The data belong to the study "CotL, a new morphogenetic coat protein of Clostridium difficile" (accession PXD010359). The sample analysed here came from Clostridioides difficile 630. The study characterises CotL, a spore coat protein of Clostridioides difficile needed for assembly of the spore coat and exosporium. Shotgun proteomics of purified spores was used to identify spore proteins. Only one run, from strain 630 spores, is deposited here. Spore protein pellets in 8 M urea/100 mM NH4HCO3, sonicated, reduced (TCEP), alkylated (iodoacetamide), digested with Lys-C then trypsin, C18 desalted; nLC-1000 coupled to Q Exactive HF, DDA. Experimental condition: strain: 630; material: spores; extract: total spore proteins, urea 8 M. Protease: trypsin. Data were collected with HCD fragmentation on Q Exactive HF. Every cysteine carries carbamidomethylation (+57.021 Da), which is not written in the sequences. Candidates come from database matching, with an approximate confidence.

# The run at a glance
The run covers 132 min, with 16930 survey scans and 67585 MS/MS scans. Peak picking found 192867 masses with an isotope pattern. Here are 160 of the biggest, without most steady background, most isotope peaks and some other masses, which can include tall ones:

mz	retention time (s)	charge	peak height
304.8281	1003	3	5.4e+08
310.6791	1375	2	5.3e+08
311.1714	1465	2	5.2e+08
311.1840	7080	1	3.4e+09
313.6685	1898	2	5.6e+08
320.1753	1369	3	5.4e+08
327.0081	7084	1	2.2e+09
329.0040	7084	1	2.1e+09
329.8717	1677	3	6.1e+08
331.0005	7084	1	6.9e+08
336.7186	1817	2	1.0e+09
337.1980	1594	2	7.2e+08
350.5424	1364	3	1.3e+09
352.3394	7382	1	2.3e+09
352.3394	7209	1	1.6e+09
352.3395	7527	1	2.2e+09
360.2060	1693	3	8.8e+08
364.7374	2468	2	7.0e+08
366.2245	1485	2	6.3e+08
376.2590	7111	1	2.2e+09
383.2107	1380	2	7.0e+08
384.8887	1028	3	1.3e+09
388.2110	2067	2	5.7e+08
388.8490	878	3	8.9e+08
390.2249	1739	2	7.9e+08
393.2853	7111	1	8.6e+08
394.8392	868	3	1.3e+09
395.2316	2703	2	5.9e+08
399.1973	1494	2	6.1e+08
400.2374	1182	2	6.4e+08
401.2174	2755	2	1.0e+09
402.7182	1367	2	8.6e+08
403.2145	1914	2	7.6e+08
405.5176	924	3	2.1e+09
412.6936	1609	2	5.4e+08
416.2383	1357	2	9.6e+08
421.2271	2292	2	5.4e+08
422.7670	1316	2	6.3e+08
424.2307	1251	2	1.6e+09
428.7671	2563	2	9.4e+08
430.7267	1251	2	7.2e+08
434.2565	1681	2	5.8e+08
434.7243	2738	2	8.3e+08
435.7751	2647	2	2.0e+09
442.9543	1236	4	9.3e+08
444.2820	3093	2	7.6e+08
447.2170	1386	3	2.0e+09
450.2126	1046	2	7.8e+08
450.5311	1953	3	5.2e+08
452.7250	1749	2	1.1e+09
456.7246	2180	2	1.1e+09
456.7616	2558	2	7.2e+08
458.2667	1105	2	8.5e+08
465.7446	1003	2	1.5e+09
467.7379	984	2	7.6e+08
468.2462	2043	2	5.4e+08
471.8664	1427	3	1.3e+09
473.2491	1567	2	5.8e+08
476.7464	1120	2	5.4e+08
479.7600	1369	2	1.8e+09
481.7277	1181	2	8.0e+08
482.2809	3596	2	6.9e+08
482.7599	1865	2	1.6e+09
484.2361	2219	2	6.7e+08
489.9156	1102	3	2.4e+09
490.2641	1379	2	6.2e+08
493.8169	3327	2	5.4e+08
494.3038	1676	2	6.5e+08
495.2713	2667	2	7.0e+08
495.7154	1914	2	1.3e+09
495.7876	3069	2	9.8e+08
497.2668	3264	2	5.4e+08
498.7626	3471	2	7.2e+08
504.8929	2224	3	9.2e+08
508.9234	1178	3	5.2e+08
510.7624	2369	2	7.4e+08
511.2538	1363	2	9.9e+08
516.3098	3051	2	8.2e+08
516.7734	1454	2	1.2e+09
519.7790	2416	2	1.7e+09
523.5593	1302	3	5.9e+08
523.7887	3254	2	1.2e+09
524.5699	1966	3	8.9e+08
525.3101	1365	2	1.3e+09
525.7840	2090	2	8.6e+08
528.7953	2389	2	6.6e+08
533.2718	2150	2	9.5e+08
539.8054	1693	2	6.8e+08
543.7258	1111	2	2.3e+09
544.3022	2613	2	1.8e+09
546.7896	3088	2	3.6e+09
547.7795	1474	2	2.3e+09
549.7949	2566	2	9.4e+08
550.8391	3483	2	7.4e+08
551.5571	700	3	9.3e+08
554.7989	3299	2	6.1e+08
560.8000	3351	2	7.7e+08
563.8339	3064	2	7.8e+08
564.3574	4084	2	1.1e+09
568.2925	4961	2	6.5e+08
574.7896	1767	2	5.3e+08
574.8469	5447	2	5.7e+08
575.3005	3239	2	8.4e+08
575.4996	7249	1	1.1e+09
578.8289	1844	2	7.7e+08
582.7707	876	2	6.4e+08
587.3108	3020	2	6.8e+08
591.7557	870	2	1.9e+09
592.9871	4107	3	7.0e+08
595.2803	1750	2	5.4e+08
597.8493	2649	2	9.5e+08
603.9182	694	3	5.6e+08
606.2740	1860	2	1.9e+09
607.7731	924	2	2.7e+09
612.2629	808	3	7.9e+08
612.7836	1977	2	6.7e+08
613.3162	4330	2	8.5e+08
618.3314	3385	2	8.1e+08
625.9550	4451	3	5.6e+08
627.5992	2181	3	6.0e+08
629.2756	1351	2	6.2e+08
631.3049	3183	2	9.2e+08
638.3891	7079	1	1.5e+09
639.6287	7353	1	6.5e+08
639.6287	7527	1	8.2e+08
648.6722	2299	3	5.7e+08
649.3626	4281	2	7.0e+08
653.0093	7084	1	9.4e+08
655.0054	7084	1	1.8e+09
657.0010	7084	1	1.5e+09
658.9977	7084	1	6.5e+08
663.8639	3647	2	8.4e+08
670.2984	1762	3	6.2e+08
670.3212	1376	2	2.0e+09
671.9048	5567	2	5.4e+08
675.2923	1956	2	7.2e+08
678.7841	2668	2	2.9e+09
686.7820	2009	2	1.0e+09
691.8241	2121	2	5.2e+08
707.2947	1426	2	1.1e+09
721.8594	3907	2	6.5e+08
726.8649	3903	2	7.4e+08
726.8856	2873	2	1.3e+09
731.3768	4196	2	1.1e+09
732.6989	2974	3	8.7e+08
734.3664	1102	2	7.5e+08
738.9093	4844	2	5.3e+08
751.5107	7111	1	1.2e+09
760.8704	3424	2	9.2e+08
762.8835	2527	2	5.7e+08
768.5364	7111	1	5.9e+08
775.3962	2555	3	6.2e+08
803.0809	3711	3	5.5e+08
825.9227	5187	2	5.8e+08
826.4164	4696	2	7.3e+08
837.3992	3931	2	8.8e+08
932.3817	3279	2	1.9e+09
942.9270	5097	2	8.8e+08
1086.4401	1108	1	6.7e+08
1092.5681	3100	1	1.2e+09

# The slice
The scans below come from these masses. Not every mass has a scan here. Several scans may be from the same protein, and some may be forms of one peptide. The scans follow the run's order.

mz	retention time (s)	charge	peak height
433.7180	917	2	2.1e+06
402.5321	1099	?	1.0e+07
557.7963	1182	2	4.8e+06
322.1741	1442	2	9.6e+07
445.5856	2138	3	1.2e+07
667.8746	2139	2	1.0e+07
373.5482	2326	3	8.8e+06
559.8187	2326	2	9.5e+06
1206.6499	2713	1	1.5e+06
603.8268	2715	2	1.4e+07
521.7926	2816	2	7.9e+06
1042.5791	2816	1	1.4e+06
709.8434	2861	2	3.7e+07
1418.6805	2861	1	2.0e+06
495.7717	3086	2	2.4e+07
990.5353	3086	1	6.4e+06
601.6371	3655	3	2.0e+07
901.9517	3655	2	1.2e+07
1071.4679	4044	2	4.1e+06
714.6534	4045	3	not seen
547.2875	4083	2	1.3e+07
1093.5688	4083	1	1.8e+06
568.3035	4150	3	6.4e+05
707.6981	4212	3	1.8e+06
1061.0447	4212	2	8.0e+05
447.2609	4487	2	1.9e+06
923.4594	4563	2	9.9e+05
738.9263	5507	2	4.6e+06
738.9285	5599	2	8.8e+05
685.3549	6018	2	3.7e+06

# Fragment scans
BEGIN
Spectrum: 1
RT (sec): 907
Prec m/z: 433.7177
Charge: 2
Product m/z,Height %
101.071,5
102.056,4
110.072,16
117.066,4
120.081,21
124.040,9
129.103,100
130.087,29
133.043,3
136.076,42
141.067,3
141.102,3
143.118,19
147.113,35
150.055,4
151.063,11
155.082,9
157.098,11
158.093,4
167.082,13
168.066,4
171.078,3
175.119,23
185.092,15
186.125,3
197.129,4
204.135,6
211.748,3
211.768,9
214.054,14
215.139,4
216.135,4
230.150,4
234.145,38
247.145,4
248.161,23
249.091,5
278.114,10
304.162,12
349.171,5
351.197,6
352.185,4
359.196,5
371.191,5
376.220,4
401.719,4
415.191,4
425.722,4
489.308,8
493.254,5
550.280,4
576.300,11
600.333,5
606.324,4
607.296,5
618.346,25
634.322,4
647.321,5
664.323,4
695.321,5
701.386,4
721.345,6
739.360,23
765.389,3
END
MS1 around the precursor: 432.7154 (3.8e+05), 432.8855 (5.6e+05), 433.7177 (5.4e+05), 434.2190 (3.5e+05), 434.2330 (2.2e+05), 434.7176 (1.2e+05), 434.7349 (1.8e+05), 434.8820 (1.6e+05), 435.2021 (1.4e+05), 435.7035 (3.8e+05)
Best hit: TM(ox)EIQTK
How sure: 0.99
Protein: Peptidase, M1 family (CD630_36520, Q181Q6)
Fragment matches: 101.071: immonium Q; 102.056: immonium E; 129.103: y1-H2O+; 130.087: y1-NH3+; 147.113: y1+; 185.092: b2-CH4SO+; 230.150: y2-H2O+; 248.161: y2+; 249.091: b2+; 359.196: y3-NH3+; 371.191: int(EIQ); 376.220: y3+; 401.719: precursor-CH4SO++; 489.308: y4+; 600.333: y5-H2O+; 618.346: y5+; 701.386: y6-CH4SO+; 765.389: y6+

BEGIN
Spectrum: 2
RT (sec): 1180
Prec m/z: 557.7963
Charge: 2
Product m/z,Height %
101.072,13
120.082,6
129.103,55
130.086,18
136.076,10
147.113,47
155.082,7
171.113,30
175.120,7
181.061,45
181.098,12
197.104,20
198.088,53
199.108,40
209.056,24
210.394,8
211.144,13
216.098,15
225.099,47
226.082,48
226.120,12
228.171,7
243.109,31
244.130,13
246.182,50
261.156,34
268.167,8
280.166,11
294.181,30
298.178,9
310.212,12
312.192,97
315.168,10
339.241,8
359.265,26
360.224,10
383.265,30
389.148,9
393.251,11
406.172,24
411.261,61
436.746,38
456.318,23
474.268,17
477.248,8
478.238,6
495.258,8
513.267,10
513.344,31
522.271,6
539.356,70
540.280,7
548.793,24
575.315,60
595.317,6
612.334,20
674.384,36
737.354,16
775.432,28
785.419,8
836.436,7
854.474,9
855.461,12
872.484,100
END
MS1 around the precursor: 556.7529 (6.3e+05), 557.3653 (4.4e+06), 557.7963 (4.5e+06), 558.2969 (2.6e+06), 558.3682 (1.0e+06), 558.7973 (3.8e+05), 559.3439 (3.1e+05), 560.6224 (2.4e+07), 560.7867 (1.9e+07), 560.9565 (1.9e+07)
Best hit: QNPTVTNVNK
How sure: 0.99
Protein: Alcohol dehydrogenase (CD630_30060, Q184J7)
Fragment matches: 101.072: a1+; 129.103: y1-H2O+; 130.086: y1-NH3+; 147.113: y1+; 225.099: b2-H2O+; 226.082: b2-NH3+; 243.109: b2+; 244.130: y2-NH3+; 261.156: y2+; 280.166: int(PTV-H2O); 298.178: int(PTV); 315.168: int(VTN); 360.224: y3+; 436.746: y8++; 474.268: y4+; 513.267: int(PTVTN); 522.271: b5-H2O+; 540.280: b5+; 548.793: precursor-H2O++; 575.315: y5+; 612.334: int(PTVTNV); 674.384: y6+; 737.354: b7-H2O+; 775.432: y7+; 854.474: y8-H2O+; 855.461: y8-NH3+; 872.484: y8+

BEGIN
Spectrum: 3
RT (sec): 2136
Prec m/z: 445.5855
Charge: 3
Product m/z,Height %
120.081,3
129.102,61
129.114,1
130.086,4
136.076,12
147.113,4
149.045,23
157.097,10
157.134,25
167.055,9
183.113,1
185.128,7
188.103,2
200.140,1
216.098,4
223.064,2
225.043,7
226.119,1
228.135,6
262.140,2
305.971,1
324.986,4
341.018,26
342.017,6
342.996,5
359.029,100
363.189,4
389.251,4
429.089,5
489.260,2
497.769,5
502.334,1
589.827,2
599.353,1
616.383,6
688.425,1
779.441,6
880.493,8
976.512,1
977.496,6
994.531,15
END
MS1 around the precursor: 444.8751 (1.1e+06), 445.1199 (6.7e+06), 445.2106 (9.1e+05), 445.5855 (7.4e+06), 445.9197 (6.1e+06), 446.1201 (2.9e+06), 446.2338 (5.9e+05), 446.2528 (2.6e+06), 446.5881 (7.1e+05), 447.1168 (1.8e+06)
Best hit: GVAINTYNLNKK
How sure: 0.99
Protein: Peptidase, M1 family (CD630_36520, Q181Q6)
Fragment matches: 129.102: a2+; 130.086: y1-NH3+; 136.076: immonium Y; 147.113: y1+; 157.097: b2+; 200.140: a3+; 228.135: b3+; 389.251: y3+; 489.260: y8-NH3++; 497.769: y8++; 502.334: y4+; 589.827: y10++; 599.353: y5-NH3+; 616.383: y5+; 779.441: y6+; 880.493: y7+; 977.496: y8-NH3+; 994.531: y8+

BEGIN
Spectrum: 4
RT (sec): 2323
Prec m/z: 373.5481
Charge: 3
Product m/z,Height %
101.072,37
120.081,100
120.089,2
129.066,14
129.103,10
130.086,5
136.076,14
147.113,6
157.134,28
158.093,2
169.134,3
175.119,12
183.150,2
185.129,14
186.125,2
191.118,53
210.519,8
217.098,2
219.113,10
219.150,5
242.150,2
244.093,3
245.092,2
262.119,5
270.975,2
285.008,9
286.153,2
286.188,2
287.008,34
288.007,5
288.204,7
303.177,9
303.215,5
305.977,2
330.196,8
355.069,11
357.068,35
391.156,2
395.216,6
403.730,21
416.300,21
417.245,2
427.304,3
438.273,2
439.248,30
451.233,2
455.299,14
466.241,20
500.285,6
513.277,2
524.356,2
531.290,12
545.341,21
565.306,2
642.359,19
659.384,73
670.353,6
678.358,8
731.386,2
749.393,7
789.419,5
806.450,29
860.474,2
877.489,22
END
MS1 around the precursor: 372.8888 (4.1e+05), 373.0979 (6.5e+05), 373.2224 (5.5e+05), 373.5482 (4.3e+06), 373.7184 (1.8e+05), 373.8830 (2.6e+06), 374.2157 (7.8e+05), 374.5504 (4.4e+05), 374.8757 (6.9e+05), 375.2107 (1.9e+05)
Best hit: GAIAFNEIRK
How sure: 0.99
Protein: Peptidase, M1 family (CD630_36520, Q181Q6)
Fragment matches: 101.072: a2+; 120.081: immonium F; 129.066: b2+; 129.103: y1-H2O+; 130.086: y1-NH3+; 147.113: y1+; 157.134: int(AI-CO); 185.129: int(AI); 191.118: int(AF-CO); 219.113: int(AF); 242.150: b3+; 244.093: int(NE); 262.119: int(FN); 286.188: y2-NH3+; 303.215: y2+; 330.196: y5++; 395.216: y6-NH3++; 403.730: y6++; 416.300: y3+; 439.248: y7++; 513.277: int(NEIR); 545.341: y4+; 642.359: y5-NH3+; 659.384: y5+; 789.419: y6-NH3+; 806.450: y6+; 877.489: y7+
Probably mixed in: KINVPVYGAR (3+), giving 175.119: y1+; 303.177: y3+; 455.299: b4+; 466.241: y4+; 565.306: y5+

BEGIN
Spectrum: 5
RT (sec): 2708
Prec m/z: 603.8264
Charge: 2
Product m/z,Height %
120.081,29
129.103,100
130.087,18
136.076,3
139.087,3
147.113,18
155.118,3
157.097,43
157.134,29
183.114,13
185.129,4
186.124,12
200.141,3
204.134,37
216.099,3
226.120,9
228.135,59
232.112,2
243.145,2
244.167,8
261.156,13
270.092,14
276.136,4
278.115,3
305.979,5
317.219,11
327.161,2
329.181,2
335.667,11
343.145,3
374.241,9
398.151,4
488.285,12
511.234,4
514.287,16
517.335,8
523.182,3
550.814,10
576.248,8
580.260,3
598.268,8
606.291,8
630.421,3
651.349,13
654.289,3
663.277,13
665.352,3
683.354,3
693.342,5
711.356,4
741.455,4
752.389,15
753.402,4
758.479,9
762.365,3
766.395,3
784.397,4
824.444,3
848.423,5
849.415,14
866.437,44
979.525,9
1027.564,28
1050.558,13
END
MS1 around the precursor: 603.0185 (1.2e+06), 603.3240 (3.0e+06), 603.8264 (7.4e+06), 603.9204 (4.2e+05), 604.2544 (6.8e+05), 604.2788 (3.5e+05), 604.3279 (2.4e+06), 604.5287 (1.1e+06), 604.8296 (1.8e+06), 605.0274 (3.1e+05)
Relative to scan 3, this peptide measures about 128.10 Da lighter. Recurring here: that scan's b2+, b3+ and y1+. Moved by the same mass: scan 3's y3+ to 261.156 (y2+ here), y4+ to 374.241 (y3+ here), y5+ to 488.285 (y4+ here), y6+ to 651.349 (y5+ here), y7+ to 752.389 (y6+ here).
Best hit: GVAINTYNLNK
How sure: 0.99
Protein: Peptidase, M1 family (CD630_36520, Q181Q6)
Fragment matches: 129.103: a2+; 130.087: y1-NH3+; 136.076: immonium Y; 139.087: b2-H2O+; 147.113: y1+; 157.097: b2+; 157.134: int(AI-CO); 185.129: int(AI); 200.141: a3+; 216.099: int(NT); 228.135: b3+; 243.145: y2-H2O+; 261.156: y2+; 278.115: int(YN); 329.181: int(INT); 374.241: y3+; 488.285: y4+; 651.349: y5+; 752.389: y6+; 848.423: y7-H2O+; 849.415: y7-NH3+; 866.437: y7+; 979.525: y8+; 1050.558: y9+

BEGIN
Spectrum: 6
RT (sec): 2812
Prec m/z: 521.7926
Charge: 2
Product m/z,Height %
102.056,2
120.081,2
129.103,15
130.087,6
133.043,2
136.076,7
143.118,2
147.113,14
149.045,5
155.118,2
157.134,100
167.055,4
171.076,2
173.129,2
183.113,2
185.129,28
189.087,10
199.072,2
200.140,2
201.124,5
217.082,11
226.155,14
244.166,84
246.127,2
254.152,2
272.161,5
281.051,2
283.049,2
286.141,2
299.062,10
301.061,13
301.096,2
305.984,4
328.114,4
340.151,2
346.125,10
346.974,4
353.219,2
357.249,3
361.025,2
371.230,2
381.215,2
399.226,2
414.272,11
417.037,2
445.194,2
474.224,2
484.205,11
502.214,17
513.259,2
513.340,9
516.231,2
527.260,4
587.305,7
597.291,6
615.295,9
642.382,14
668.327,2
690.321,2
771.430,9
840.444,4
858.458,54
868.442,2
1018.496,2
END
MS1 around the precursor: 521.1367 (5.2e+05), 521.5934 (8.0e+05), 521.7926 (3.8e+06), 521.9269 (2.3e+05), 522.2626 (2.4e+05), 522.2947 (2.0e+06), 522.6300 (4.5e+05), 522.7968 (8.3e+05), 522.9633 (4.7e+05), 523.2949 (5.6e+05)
Best hit: ALSEEVGIPK
How sure: 0.99
Protein: Alcohol dehydrogenase (CD630_30060, Q184J7)
Fragment matches: 102.056: immonium E; 129.103: y1-H2O+; 130.087: y1-NH3+; 147.113: y1+; 157.134: a2+; 173.129: int(LS-CO); 183.113: int(LS-H2O); 185.129: b2+; 189.087: int(SE-CO); 199.072: int(SE-H2O); 201.124: int(LS); 217.082: int(SE); 226.155: y2-H2O+; 244.166: y2+; 254.152: b3-H2O+; 272.161: b3+; 286.141: int(EVG); 328.114: int(SEE-H2O); 346.125: int(SEE); 357.249: y3+; 399.226: int(EVGI); 414.272: y4+; 445.194: int(SEEV); 513.340: y5+; 642.382: y6+; 668.327: b7-H2O+; 771.430: y7+; 840.444: y8-H2O+; 858.458: y8+

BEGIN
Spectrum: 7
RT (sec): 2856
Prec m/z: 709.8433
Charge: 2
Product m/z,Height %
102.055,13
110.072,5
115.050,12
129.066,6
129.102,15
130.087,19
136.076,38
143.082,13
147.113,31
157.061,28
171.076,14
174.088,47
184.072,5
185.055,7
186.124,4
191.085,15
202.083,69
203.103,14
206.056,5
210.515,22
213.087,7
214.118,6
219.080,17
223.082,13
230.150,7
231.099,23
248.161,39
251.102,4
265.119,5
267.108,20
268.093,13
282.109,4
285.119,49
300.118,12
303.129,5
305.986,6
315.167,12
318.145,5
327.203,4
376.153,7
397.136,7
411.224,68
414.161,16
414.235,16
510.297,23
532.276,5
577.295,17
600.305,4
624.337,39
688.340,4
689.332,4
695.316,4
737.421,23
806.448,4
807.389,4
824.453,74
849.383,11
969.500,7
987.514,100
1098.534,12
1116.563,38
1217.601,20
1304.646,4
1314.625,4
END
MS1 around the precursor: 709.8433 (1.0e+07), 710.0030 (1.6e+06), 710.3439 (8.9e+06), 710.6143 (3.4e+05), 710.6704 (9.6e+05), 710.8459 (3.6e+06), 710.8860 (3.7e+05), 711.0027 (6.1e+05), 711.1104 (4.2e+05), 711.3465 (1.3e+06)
Best hit: NSTEYSLNVYTK
How sure: 0.99
Protein: Peptidase, M1 family (CD630_36520, Q181Q6)
Fragment matches: 102.055: immonium E; 129.102: y1-H2O+; 130.087: y1-NH3+; 136.076: immonium Y; 147.113: y1+; 174.088: a2+; 184.072: b2-H2O+; 185.055: b2-NH3+; 186.124: int(NV-CO); 202.083: b2+; 203.103: int(TE-CO); 213.087: int(TE-H2O); 214.118: int(NV); 230.150: y2-H2O+; 231.099: int(TE); 248.161: y2+; 251.102: int(YS); 265.119: int(YT); 285.119: b3-H2O+; 303.129: b3+; 315.167: int(SLN); 327.203: int(LNV); 411.224: y3+; 414.161: b4-H2O+; 414.235: int(SLNV); 510.297: y4+; 600.305: y10-H2O++; 624.337: y5+; 737.421: y6+; 806.448: y7-H2O+; 824.453: y7+; 969.500: y8-H2O+; 987.514: y8+; 1098.534: y9-H2O+; 1116.563: y9+; 1217.601: y10+; 1304.646: y11+

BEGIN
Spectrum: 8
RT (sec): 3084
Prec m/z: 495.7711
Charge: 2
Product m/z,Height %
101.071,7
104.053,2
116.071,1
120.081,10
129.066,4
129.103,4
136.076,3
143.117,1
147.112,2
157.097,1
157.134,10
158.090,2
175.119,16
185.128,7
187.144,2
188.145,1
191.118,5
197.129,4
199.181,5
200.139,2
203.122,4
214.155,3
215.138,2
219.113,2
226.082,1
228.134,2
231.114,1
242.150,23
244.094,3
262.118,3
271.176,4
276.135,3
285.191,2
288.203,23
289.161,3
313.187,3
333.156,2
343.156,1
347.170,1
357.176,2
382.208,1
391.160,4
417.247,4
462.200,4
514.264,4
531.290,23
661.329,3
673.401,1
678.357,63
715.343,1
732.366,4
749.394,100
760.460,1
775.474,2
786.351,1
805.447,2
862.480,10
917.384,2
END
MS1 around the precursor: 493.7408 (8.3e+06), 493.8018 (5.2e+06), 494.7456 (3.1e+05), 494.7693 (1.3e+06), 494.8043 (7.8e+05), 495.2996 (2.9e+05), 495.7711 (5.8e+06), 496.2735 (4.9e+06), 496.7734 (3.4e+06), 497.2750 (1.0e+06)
Relative to scan 4, the neutral mass is about 128.09 Da lighter. Recurring here: that scan's b2+ and b3+. Moved by the same mass: scan 4's y2+ to 175.119 (y1+ here), y3+ to 288.203 (y2+ here), y4+ to 417.247 (y3+ here), y5+ to 531.290 (y4+ here), y6+ to 678.357 (y5+ here).
Best hit: GAIAFNEIR
How sure: 0.99
Protein: Peptidase, M1 family (CD630_36520, Q181Q6)
Fragment matches: 101.071: a2+; 120.081: immonium F; 129.066: b2+; 157.134: int(AI-CO); 158.090: y1-NH3+; 175.119: y1+; 185.128: int(AI); 191.118: int(AF-CO); 214.155: a3+; 219.113: int(AF); 226.082: int(NE-H2O); 242.150: b3+; 244.094: int(NE); 262.118: int(FN); 271.176: y2-NH3+; 285.191: a4+; 288.203: y2+; 313.187: b4+; 333.156: int(AFN); 357.176: int(NEI); 391.160: int(FNE); 417.247: y3+; 462.200: int(AFNE); 514.264: y4-NH3+; 531.290: y4+; 661.329: y5-NH3+; 678.357: y5+; 732.366: y6-NH3+; 749.394: y6+; 862.480: y7+

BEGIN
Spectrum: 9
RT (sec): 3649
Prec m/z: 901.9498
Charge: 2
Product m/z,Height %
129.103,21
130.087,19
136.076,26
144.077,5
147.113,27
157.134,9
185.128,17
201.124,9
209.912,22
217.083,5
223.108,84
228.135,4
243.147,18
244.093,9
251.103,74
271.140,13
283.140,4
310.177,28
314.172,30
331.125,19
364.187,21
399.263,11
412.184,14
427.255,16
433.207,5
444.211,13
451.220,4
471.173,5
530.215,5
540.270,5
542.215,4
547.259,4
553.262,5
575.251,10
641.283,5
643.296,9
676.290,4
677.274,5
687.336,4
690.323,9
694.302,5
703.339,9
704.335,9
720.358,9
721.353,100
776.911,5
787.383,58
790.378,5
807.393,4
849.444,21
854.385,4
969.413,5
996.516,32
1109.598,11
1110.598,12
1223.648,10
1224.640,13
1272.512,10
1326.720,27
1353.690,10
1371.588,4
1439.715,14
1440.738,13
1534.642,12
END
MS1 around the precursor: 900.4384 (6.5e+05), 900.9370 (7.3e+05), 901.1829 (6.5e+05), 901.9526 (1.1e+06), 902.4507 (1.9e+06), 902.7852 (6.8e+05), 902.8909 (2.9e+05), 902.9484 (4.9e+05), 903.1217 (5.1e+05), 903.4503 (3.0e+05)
Best hit: SYLSENIFKPANEYK
How sure: 0.99
Protein: Peptidase, M1 family (CD630_36520, Q181Q6)
Fragment matches: 129.103: y1-H2O+; 130.087: y1-NH3+; 136.076: immonium Y; 147.113: y1+; 201.124: int(LS); 217.083: int(SE); 223.108: a2+; 228.135: int(NI); 244.093: int(EN); 251.103: b2+; 283.140: int(PAN); 310.177: y2+; 331.125: int(SEN); 364.187: b3+; 412.184: int(PANE); 433.207: b4-H2O+; 444.211: int(LSEN); 451.220: b4+; 553.262: y4+; 575.251: int(PANEY); 676.290: b6-H2O+; 677.274: b6-NH3+; 694.302: b6+; 703.339: y6-H2O+; 704.335: y6-NH3+; 720.358: y12++; 721.353: y6+; 776.911: y13++; 807.393: b7+; 849.444: y7+; 996.516: y8+; 1109.598: y9+; 1110.598: y9+ iso1; 1223.648: y10+; 1439.715: y12+

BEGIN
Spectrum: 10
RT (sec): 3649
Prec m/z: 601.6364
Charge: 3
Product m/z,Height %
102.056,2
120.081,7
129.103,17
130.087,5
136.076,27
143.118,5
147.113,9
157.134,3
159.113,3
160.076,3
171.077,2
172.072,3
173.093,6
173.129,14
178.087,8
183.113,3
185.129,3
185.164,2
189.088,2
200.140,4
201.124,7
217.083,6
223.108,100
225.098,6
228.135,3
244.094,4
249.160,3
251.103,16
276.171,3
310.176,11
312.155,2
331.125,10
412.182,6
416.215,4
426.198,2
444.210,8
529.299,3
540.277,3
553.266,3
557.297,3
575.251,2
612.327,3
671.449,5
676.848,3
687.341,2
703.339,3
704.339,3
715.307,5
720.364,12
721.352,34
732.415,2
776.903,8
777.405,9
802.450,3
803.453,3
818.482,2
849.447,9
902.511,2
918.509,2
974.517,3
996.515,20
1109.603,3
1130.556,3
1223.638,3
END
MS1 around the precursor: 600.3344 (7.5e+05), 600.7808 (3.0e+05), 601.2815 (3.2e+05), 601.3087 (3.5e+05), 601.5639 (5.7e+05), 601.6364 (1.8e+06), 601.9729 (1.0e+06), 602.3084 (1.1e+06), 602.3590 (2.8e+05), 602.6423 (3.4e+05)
The same neutral mass as scan 9, in a different charge state and at about the same time. Shared peaks include scan 9's y4+, y6+, y7+, y8+, y9+, y10+, y12++ and y13++.
Best hit: SYLSENIFKPANEYK
How sure: 0.99
Protein: Peptidase, M1 family (CD630_36520, Q181Q6)
Fragment matches: 102.056: immonium E; 120.081: immonium F; 129.103: y1-H2O+; 130.087: y1-NH3+; 136.076: immonium Y; 147.113: y1+; 173.129: int(LS-CO); 183.113: int(LS-H2O); 189.088: int(SE-CO); 200.140: int(NI-CO); 201.124: int(LS); 217.083: int(SE); 223.108: a2+; 228.135: int(NI); 244.094: int(EN); 251.103: b2+; 276.171: int(FK); 310.176: y2+; 331.125: int(SEN); 412.182: int(PANE); 444.210: int(LSEN); 553.266: y4+; 612.327: y10++; 676.848: y11++; 703.339: y6-H2O+; 720.364: y12++; 721.352: y6+; 776.903: y13++; 777.405: y13++ iso1; 849.447: y7+; 996.515: y8+; 1109.603: y9+; 1223.638: y10+

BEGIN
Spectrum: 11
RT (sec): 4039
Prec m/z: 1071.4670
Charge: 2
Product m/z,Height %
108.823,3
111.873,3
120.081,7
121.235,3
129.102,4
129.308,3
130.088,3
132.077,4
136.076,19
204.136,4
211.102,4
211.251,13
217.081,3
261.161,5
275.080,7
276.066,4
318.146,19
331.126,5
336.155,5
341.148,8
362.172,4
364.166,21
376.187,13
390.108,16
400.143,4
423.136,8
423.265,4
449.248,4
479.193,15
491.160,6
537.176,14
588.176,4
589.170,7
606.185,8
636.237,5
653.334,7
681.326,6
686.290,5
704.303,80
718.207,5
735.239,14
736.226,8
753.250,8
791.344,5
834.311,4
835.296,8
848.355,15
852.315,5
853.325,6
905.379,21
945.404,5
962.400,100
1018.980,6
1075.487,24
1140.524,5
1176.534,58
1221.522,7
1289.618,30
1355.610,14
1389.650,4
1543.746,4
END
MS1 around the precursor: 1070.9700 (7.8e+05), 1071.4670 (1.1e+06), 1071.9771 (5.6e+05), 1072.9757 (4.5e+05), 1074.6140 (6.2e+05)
Best hit: SENCDFVITIGGGSPQDCGK as its M+1 isotope
How sure: 0.99
Protein: Alcohol dehydrogenase (CD630_30060, Q184J7)
Fragment matches: 120.081: immonium F; 129.102: y1-H2O+; 130.088: y1-NH3+; 204.136: y2+; 217.081: b2+; 275.080: int(NC); 276.066: int(CD); 331.126: b3+; 341.148: int(PQD); 362.172: int(DFV); 364.166: y3+; 390.108: int(NCD); 423.136: int(CDF); 479.193: y4+; 491.160: b4+; 537.176: int(NCDF); 588.176: b5-H2O+; 606.185: b5+; 686.290: y6-H2O+; 704.303: y6+; 735.239: b6-H2O+; 736.226: b6-NH3+; 753.250: b6+; 791.344: y7+; 834.311: b7-H2O+; 835.296: b7-NH3+; 848.355: y8+; 852.315: b7+; 853.325: b7+ iso1; 905.379: y9+; 962.400: y10+; 1075.487: y11+; 1176.534: y12+; 1289.618: y13+

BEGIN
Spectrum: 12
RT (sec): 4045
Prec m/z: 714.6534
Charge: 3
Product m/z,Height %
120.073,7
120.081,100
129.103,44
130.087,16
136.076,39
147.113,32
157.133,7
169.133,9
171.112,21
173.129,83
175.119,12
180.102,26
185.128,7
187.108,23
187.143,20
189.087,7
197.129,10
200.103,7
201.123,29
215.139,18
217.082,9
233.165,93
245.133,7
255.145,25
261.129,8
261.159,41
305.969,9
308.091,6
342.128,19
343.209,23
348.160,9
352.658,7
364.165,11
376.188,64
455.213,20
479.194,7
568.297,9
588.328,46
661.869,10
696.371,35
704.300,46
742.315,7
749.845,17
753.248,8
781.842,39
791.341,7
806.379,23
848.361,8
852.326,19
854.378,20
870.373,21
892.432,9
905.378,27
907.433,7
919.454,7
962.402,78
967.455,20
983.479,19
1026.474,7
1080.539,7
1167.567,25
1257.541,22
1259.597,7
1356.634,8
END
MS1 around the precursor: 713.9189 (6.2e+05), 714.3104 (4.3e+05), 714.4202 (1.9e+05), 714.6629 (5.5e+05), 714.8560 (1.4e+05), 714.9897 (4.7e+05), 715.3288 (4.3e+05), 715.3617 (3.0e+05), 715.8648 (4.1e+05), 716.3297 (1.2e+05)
Best hit: SENCDFVITIGGGSPQDCGK as its M+1 isotope
How sure: 0.90
Protein: Alcohol dehydrogenase (CD630_30060, Q184J7)
Fragment matches: 120.081: immonium F; 129.103: y1-H2O+; 130.087: y1-NH3+; 147.113: y1+; 187.108: y2-NH3+; 189.087: a2+; 217.082: b2+; 352.658: y6++; 364.165: y3+; 479.194: y4+; 704.300: y6+; 753.248: b6+; 791.341: y7+; 848.361: y8+; 852.326: b7+; 905.378: y9+; 962.402: y10+

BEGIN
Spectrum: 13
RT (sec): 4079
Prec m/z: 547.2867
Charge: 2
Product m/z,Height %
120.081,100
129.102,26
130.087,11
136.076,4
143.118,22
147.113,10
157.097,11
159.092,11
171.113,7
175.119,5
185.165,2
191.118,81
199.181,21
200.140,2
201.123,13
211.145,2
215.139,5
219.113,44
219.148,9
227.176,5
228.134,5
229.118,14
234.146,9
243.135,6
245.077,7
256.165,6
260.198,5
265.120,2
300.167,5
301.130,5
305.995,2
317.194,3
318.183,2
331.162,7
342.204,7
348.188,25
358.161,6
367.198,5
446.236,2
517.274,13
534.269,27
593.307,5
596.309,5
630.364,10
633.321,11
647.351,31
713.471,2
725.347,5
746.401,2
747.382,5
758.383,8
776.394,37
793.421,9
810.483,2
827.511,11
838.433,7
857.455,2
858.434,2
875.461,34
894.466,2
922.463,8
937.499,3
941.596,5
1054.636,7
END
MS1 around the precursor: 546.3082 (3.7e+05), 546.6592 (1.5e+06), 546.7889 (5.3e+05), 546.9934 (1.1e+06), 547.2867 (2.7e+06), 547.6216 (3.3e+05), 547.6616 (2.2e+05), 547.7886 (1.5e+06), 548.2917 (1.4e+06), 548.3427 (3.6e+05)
Best hit: AFVELWNSK
How sure: 0.99
Protein: Peptidase, M1 family (CD630_36520, Q181Q6)
Fragment matches: 120.081: immonium F; 129.102: y1-H2O+; 130.087: y1-NH3+; 147.113: y1+; 159.092: immonium W; 191.118: a2+; 201.123: int(VE-CO); 215.139: int(EL-CO); 219.113: b2+; 229.118: int(VE); 234.146: y2+; 243.135: int(EL); 300.167: b3-H2O+; 301.130: int(WN); 318.183: b3+; 331.162: y3-NH3+; 342.204: int(VEL); 348.188: y3+; 534.269: y4+; 647.351: y5+; 758.383: y6-H2O+; 776.394: y6+; 857.455: y7-H2O+; 858.434: y7-NH3+; 875.461: y7+

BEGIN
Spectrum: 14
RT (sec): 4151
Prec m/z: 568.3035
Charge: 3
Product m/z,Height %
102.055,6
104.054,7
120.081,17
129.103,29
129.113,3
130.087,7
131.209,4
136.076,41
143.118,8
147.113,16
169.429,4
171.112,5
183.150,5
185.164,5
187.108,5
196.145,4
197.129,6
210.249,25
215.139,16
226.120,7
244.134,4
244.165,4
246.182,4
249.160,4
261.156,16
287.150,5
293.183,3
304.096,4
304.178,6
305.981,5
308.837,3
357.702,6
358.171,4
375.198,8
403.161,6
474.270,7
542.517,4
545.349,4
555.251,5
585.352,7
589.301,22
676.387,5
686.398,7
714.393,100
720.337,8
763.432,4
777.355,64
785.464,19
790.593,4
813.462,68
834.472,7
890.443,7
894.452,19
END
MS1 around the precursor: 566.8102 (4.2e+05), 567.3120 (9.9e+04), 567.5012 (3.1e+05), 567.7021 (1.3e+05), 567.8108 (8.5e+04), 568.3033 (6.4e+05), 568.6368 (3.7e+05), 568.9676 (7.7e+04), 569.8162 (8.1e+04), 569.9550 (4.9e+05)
Best hit: FRPIAEVIGMDVNNK
How sure: 0.99
Protein: Alcohol dehydrogenase (CD630_30060, Q184J7)
Fragment matches: 102.055: immonium E; 104.054: immonium M; 120.081: immonium F; 129.103: y1-H2O+; 129.113: immonium R; 130.087: y1-NH3+; 143.118: int(IG-CO); 147.113: y1+; 171.112: int(IG); 244.134: y2-NH3+; 261.156: y2+; 287.150: b2-NH3+; 293.183: b5++; 304.096: int(GMD); 304.178: b2+; 357.702: b6++; 358.171: y3-NH3+; 375.198: y3+; 474.270: y4+; 585.352: b5+; 589.301: y5+; 686.398: a6+; 714.393: b6+; 720.337: y6+; 777.355: y7+; 785.464: a7+; 813.462: b7+; 890.443: y8+

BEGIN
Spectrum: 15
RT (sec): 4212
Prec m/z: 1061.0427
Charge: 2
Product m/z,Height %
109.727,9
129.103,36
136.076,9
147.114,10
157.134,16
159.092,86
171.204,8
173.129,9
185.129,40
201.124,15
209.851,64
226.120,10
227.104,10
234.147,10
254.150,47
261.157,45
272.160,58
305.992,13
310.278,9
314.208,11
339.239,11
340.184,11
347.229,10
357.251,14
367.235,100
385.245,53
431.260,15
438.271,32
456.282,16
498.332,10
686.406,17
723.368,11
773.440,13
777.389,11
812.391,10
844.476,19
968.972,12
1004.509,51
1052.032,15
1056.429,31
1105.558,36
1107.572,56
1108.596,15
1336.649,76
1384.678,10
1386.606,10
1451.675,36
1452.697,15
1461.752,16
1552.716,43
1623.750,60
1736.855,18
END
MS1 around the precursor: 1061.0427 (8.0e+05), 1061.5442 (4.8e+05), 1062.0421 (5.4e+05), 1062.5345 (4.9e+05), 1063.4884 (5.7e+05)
Best hit: AISILATN(deam)GGDIRDYEGINK
How sure: 0.99
Protein: Alcohol dehydrogenase (CD630_30060, Q184J7)
Fragment matches: 129.103: y1-H2O+; 136.076: immonium Y; 147.114: y1+; 157.134: a2+; 173.129: int(IS-CO); 185.129: b2+; 201.124: int(IS); 254.150: b3-H2O+; 261.157: y2+; 272.160: b3+; 314.208: int(ISI); 357.251: a4+; 367.235: b4-H2O+; 385.245: b4+; 431.260: y4+; 498.332: b5+; 723.368: y6+; 812.391: y15++; 968.972: y18++; 1052.032: precursor-H2O++; 1107.572: y9+; 1336.649: y12+; 1451.675: y13+; 1552.716: y14+; 1623.750: y15+; 1736.855: y16+

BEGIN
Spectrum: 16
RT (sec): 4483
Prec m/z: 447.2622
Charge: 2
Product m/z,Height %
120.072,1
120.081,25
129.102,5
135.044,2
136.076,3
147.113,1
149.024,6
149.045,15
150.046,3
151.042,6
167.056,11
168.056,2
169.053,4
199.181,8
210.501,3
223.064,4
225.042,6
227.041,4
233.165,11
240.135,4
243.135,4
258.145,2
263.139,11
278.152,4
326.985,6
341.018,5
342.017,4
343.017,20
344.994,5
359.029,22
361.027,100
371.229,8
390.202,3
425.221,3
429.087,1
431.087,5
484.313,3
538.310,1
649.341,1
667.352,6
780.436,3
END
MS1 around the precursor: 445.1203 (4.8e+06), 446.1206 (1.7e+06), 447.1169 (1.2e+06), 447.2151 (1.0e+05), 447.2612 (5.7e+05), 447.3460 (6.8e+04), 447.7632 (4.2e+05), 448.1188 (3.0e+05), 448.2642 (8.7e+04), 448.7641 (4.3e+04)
Best hit: IIELFMK
How sure: 0.99
Protein: Alcohol dehydrogenase (CD630_30060, Q184J7)
Fragment matches: 120.081: immonium F; 129.102: y1-H2O+; 147.113: y1+; 199.181: a2+; 278.152: y2+; 425.221: y3+; 538.310: y4+; 649.341: y5-H2O+; 667.352: y5+; 780.436: y6+

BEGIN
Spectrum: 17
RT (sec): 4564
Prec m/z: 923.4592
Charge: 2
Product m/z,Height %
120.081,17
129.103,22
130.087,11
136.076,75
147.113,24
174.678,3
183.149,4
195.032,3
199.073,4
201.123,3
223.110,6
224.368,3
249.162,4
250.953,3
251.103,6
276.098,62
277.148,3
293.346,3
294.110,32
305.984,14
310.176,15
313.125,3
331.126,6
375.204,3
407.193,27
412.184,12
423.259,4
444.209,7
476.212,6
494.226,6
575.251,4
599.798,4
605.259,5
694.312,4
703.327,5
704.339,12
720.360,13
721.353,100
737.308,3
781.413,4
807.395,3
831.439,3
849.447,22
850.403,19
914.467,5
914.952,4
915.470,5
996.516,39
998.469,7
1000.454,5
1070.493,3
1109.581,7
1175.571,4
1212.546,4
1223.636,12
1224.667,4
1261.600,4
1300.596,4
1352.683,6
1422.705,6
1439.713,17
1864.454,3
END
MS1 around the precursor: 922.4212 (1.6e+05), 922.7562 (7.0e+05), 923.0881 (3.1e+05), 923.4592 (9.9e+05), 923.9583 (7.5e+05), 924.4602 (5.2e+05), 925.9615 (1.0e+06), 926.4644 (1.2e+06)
Against scan 10, this peptide measures about 43.02 Da heavier. Shared peaks include scan 10's y1+, y2+, y6+, y7+, y8+, y10+ and y12++.
Best hit: (carb)-SYLSENIFKPANEYK
How sure: 0.90
Protein: Peptidase, M1 family (CD630_36520, Q181Q6)
Fragment matches: 120.081: immonium F; 129.103: y1-H2O+; 130.087: y1-NH3+; 136.076: immonium Y; 147.113: y1+; 201.123: int(LS); 276.098: b2-H2O+; 294.110: b2+; 310.176: y2+; 331.126: int(SEN); 375.204: int(NIF); 407.193: b3+; 412.184: int(PANE); 444.209: int(LSEN); 476.212: b4-H2O+; 494.226: b4+; 605.259: b5-H2O+; 704.339: b12++; 720.360: y12++; 721.353: y6+; 737.308: b6+; 831.439: y7-H2O+; 849.447: y7+; 850.403: b7+; 914.952: precursor-NH3++; 996.516: y8+; 1223.636: y10+; 1352.683: y11+; 1422.705: y12-NH3+; 1439.713: y12+

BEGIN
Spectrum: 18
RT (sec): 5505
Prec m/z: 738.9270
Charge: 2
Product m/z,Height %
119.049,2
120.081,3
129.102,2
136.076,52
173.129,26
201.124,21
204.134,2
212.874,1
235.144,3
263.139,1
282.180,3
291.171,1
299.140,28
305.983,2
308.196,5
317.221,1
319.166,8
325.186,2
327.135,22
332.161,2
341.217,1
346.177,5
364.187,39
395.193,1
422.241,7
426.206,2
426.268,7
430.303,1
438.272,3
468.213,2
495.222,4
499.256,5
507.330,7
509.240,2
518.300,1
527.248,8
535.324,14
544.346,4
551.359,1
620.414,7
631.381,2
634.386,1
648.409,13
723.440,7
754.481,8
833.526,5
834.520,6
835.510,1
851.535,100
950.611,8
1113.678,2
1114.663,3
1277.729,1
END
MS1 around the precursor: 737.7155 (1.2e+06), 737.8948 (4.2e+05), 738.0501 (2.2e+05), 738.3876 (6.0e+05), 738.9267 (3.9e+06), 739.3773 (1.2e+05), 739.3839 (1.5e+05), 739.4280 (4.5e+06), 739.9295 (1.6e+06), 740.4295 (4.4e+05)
Best hit: SIYYVPPINLLGK
How sure: 0.99
Protein: Alcohol dehydrogenase (CD630_30060, Q184J7)
Fragment matches: 129.102: y1-H2O+; 136.076: immonium Y; 173.129: a2+; 201.124: b2+; 204.134: y2+; 235.144: int(YV-CO); 263.139: int(YV); 299.140: int(YY-CO); 308.196: int(PPI); 317.221: y3+; 325.186: int(PIN); 327.135: int(YY); 341.217: int(INL); 346.177: b3-H2O+; 364.187: b3+; 422.241: int(PPIN); 426.206: int(YYV); 426.268: y8++; 430.303: y4+; 438.272: int(PINL); 499.256: a4+; 509.240: b4-H2O+; 527.248: b4+; 535.324: int(PPINL); 544.346: y5+; 551.359: int(PINLL); 648.409: int(PPINLL); 754.481: y7+; 851.535: y8+; 950.611: y9+

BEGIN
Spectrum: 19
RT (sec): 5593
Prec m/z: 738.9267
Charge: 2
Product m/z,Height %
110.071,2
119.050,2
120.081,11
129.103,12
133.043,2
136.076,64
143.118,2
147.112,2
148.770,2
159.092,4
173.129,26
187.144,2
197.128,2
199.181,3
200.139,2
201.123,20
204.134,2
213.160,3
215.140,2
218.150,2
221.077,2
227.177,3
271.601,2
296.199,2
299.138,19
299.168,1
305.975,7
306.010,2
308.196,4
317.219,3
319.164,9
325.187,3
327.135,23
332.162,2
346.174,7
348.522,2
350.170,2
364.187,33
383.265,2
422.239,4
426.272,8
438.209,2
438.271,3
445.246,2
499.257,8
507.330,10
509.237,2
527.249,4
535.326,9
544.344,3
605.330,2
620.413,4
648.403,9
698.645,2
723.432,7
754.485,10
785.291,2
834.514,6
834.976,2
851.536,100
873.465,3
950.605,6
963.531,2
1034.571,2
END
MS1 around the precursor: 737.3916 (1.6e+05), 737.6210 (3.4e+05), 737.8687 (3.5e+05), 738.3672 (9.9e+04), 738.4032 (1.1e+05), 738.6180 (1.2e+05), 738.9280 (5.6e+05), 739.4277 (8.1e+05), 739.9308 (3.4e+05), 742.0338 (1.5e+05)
The same precursor as scan 18. Shared peaks include scan 18's b4+, y2+, y3+, y5+, y7+, y8+, y8++ and y9+.
Best hit: SIYYVPPINLLGK
How sure: 0.99
Protein: Alcohol dehydrogenase (CD630_30060, Q184J7)
Fragment matches: 129.103: y1-H2O+; 136.076: immonium Y; 147.112: y1+; 173.129: a2+; 197.128: int(VP); 199.181: int(LL-CO); 201.123: b2+; 204.134: y2+; 227.177: int(LL); 299.138: int(YY-CO); 308.196: int(PPI); 317.219: y3+; 325.187: int(PIN); 327.135: int(YY); 346.174: b3-H2O+; 364.187: b3+; 422.239: int(PPIN); 426.272: y8++; 438.271: int(PINL); 499.257: a4+; 509.237: b4-H2O+; 527.249: b4+; 535.326: int(PPINL); 544.344: y5+; 754.485: y7+; 834.514: y8-NH3+; 851.536: y8+; 950.605: y9+

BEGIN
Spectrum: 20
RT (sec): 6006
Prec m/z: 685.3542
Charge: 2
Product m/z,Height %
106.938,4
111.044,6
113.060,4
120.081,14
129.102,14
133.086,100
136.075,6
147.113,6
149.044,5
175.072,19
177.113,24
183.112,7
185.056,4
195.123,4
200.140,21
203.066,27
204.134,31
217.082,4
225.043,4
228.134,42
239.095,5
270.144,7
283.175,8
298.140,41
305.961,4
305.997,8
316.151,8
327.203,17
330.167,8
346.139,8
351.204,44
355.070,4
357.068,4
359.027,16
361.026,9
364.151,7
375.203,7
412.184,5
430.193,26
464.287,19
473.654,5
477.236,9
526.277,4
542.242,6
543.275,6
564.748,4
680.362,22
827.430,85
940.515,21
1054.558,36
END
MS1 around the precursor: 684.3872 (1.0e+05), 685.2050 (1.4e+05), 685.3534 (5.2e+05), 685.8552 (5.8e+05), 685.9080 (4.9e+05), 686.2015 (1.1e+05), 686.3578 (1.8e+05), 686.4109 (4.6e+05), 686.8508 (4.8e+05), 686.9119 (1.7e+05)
Best hit: DSINIFSELFGK
How sure: 0.99
Protein: Peptidase, M1 family (CD630_36520, Q181Q6)
Fragment matches: 120.081: immonium F; 129.102: y1-H2O+; 147.113: y1+; 175.072: a2+; 185.056: b2-H2O+; 200.140: int(IN-CO); 203.066: b2+; 204.134: y2+; 217.082: int(SE); 228.134: int(IN); 298.140: b3-H2O+; 316.151: b3+; 330.167: int(SEL); 346.139: int(FSE-H2O); 351.204: y3+; 364.151: int(FSE); 375.203: int(NIF); 412.184: b4-H2O+; 430.193: b4+; 464.287: y4+; 477.236: int(IFSE); 543.275: b5+; 680.362: y6+; 827.430: y7+; 940.515: y8+; 1054.558: y9+

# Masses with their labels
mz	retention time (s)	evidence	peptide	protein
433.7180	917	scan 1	TM(ox)EIQTK	Peptidase, M1 family (Q181Q6)
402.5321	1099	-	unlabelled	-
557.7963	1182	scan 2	QNPTVTNVNK	Alcohol dehydrogenase (Q184J7)
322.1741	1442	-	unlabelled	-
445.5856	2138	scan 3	GVAINTYNLNKK	Peptidase, M1 family (Q181Q6)
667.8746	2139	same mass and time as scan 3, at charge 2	GVAINTYNLNKK	Peptidase, M1 family (Q181Q6)
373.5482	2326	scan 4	GAIAFNEIRK	Peptidase, M1 family (Q181Q6)
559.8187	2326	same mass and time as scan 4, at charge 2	GAIAFNEIRK	Peptidase, M1 family (Q181Q6)
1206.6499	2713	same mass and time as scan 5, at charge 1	GVAINTYNLNK	Peptidase, M1 family (Q181Q6)
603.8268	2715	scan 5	GVAINTYNLNK	Peptidase, M1 family (Q181Q6)
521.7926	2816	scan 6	ALSEEVGIPK	Alcohol dehydrogenase (Q184J7)
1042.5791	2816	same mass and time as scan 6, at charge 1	ALSEEVGIPK	Alcohol dehydrogenase (Q184J7)
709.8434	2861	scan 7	NSTEYSLNVYTK	Peptidase, M1 family (Q181Q6)
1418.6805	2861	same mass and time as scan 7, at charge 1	NSTEYSLNVYTK	Peptidase, M1 family (Q181Q6)
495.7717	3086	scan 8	GAIAFNEIR	Peptidase, M1 family (Q181Q6)
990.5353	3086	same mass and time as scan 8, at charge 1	GAIAFNEIR	Peptidase, M1 family (Q181Q6)
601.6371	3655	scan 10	SYLSENIFKPANEYK	Peptidase, M1 family (Q181Q6)
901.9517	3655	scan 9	SYLSENIFKPANEYK	Peptidase, M1 family (Q181Q6)
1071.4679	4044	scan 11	SENCDFVITIGGGSPQDCGK as its M+1 isotope	Alcohol dehydrogenase (Q184J7)
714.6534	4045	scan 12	SENCDFVITIGGGSPQDCGK as its M+1 isotope	Alcohol dehydrogenase (Q184J7)
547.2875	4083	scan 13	AFVELWNSK	Peptidase, M1 family (Q181Q6)
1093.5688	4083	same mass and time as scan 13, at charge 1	AFVELWNSK	Peptidase, M1 family (Q181Q6)
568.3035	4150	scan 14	FRPIAEVIGMDVNNK	Alcohol dehydrogenase (Q184J7)
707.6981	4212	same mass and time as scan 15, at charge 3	AISILATN(deam)GGDIRDYEGINK	Alcohol dehydrogenase (Q184J7)
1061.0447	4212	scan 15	AISILATN(deam)GGDIRDYEGINK	Alcohol dehydrogenase (Q184J7)
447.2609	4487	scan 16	IIELFMK	Alcohol dehydrogenase (Q184J7)
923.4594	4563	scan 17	(carb)-SYLSENIFKPANEYK	Peptidase, M1 family (Q181Q6)
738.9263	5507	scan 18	SIYYVPPINLLGK	Alcohol dehydrogenase (Q184J7)
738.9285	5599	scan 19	SIYYVPPINLLGK	Alcohol dehydrogenase (Q184J7)
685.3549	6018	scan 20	DSINIFSELFGK	Peptidase, M1 family (Q181Q6)

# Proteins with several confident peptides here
- Scans 1, 3, 4, 5, 7, 8, 9, 10, 13, 17 and 20: 9 peptides of Peptidase, M1 family (CD630_36520, Q181Q6). These scans cover residues 251-262, 273-284, 378-421 and 448-456 of its 468 residues.
- Scans 2, 6, 11, 12, 14, 15, 16, 18 and 19: 7 peptides of Alcohol dehydrogenase (CD630_30060, Q184J7). These scans cover residues 2-14, 68-77, 84-123, 298-312, 327-336 and 373-379 of its 381 residues.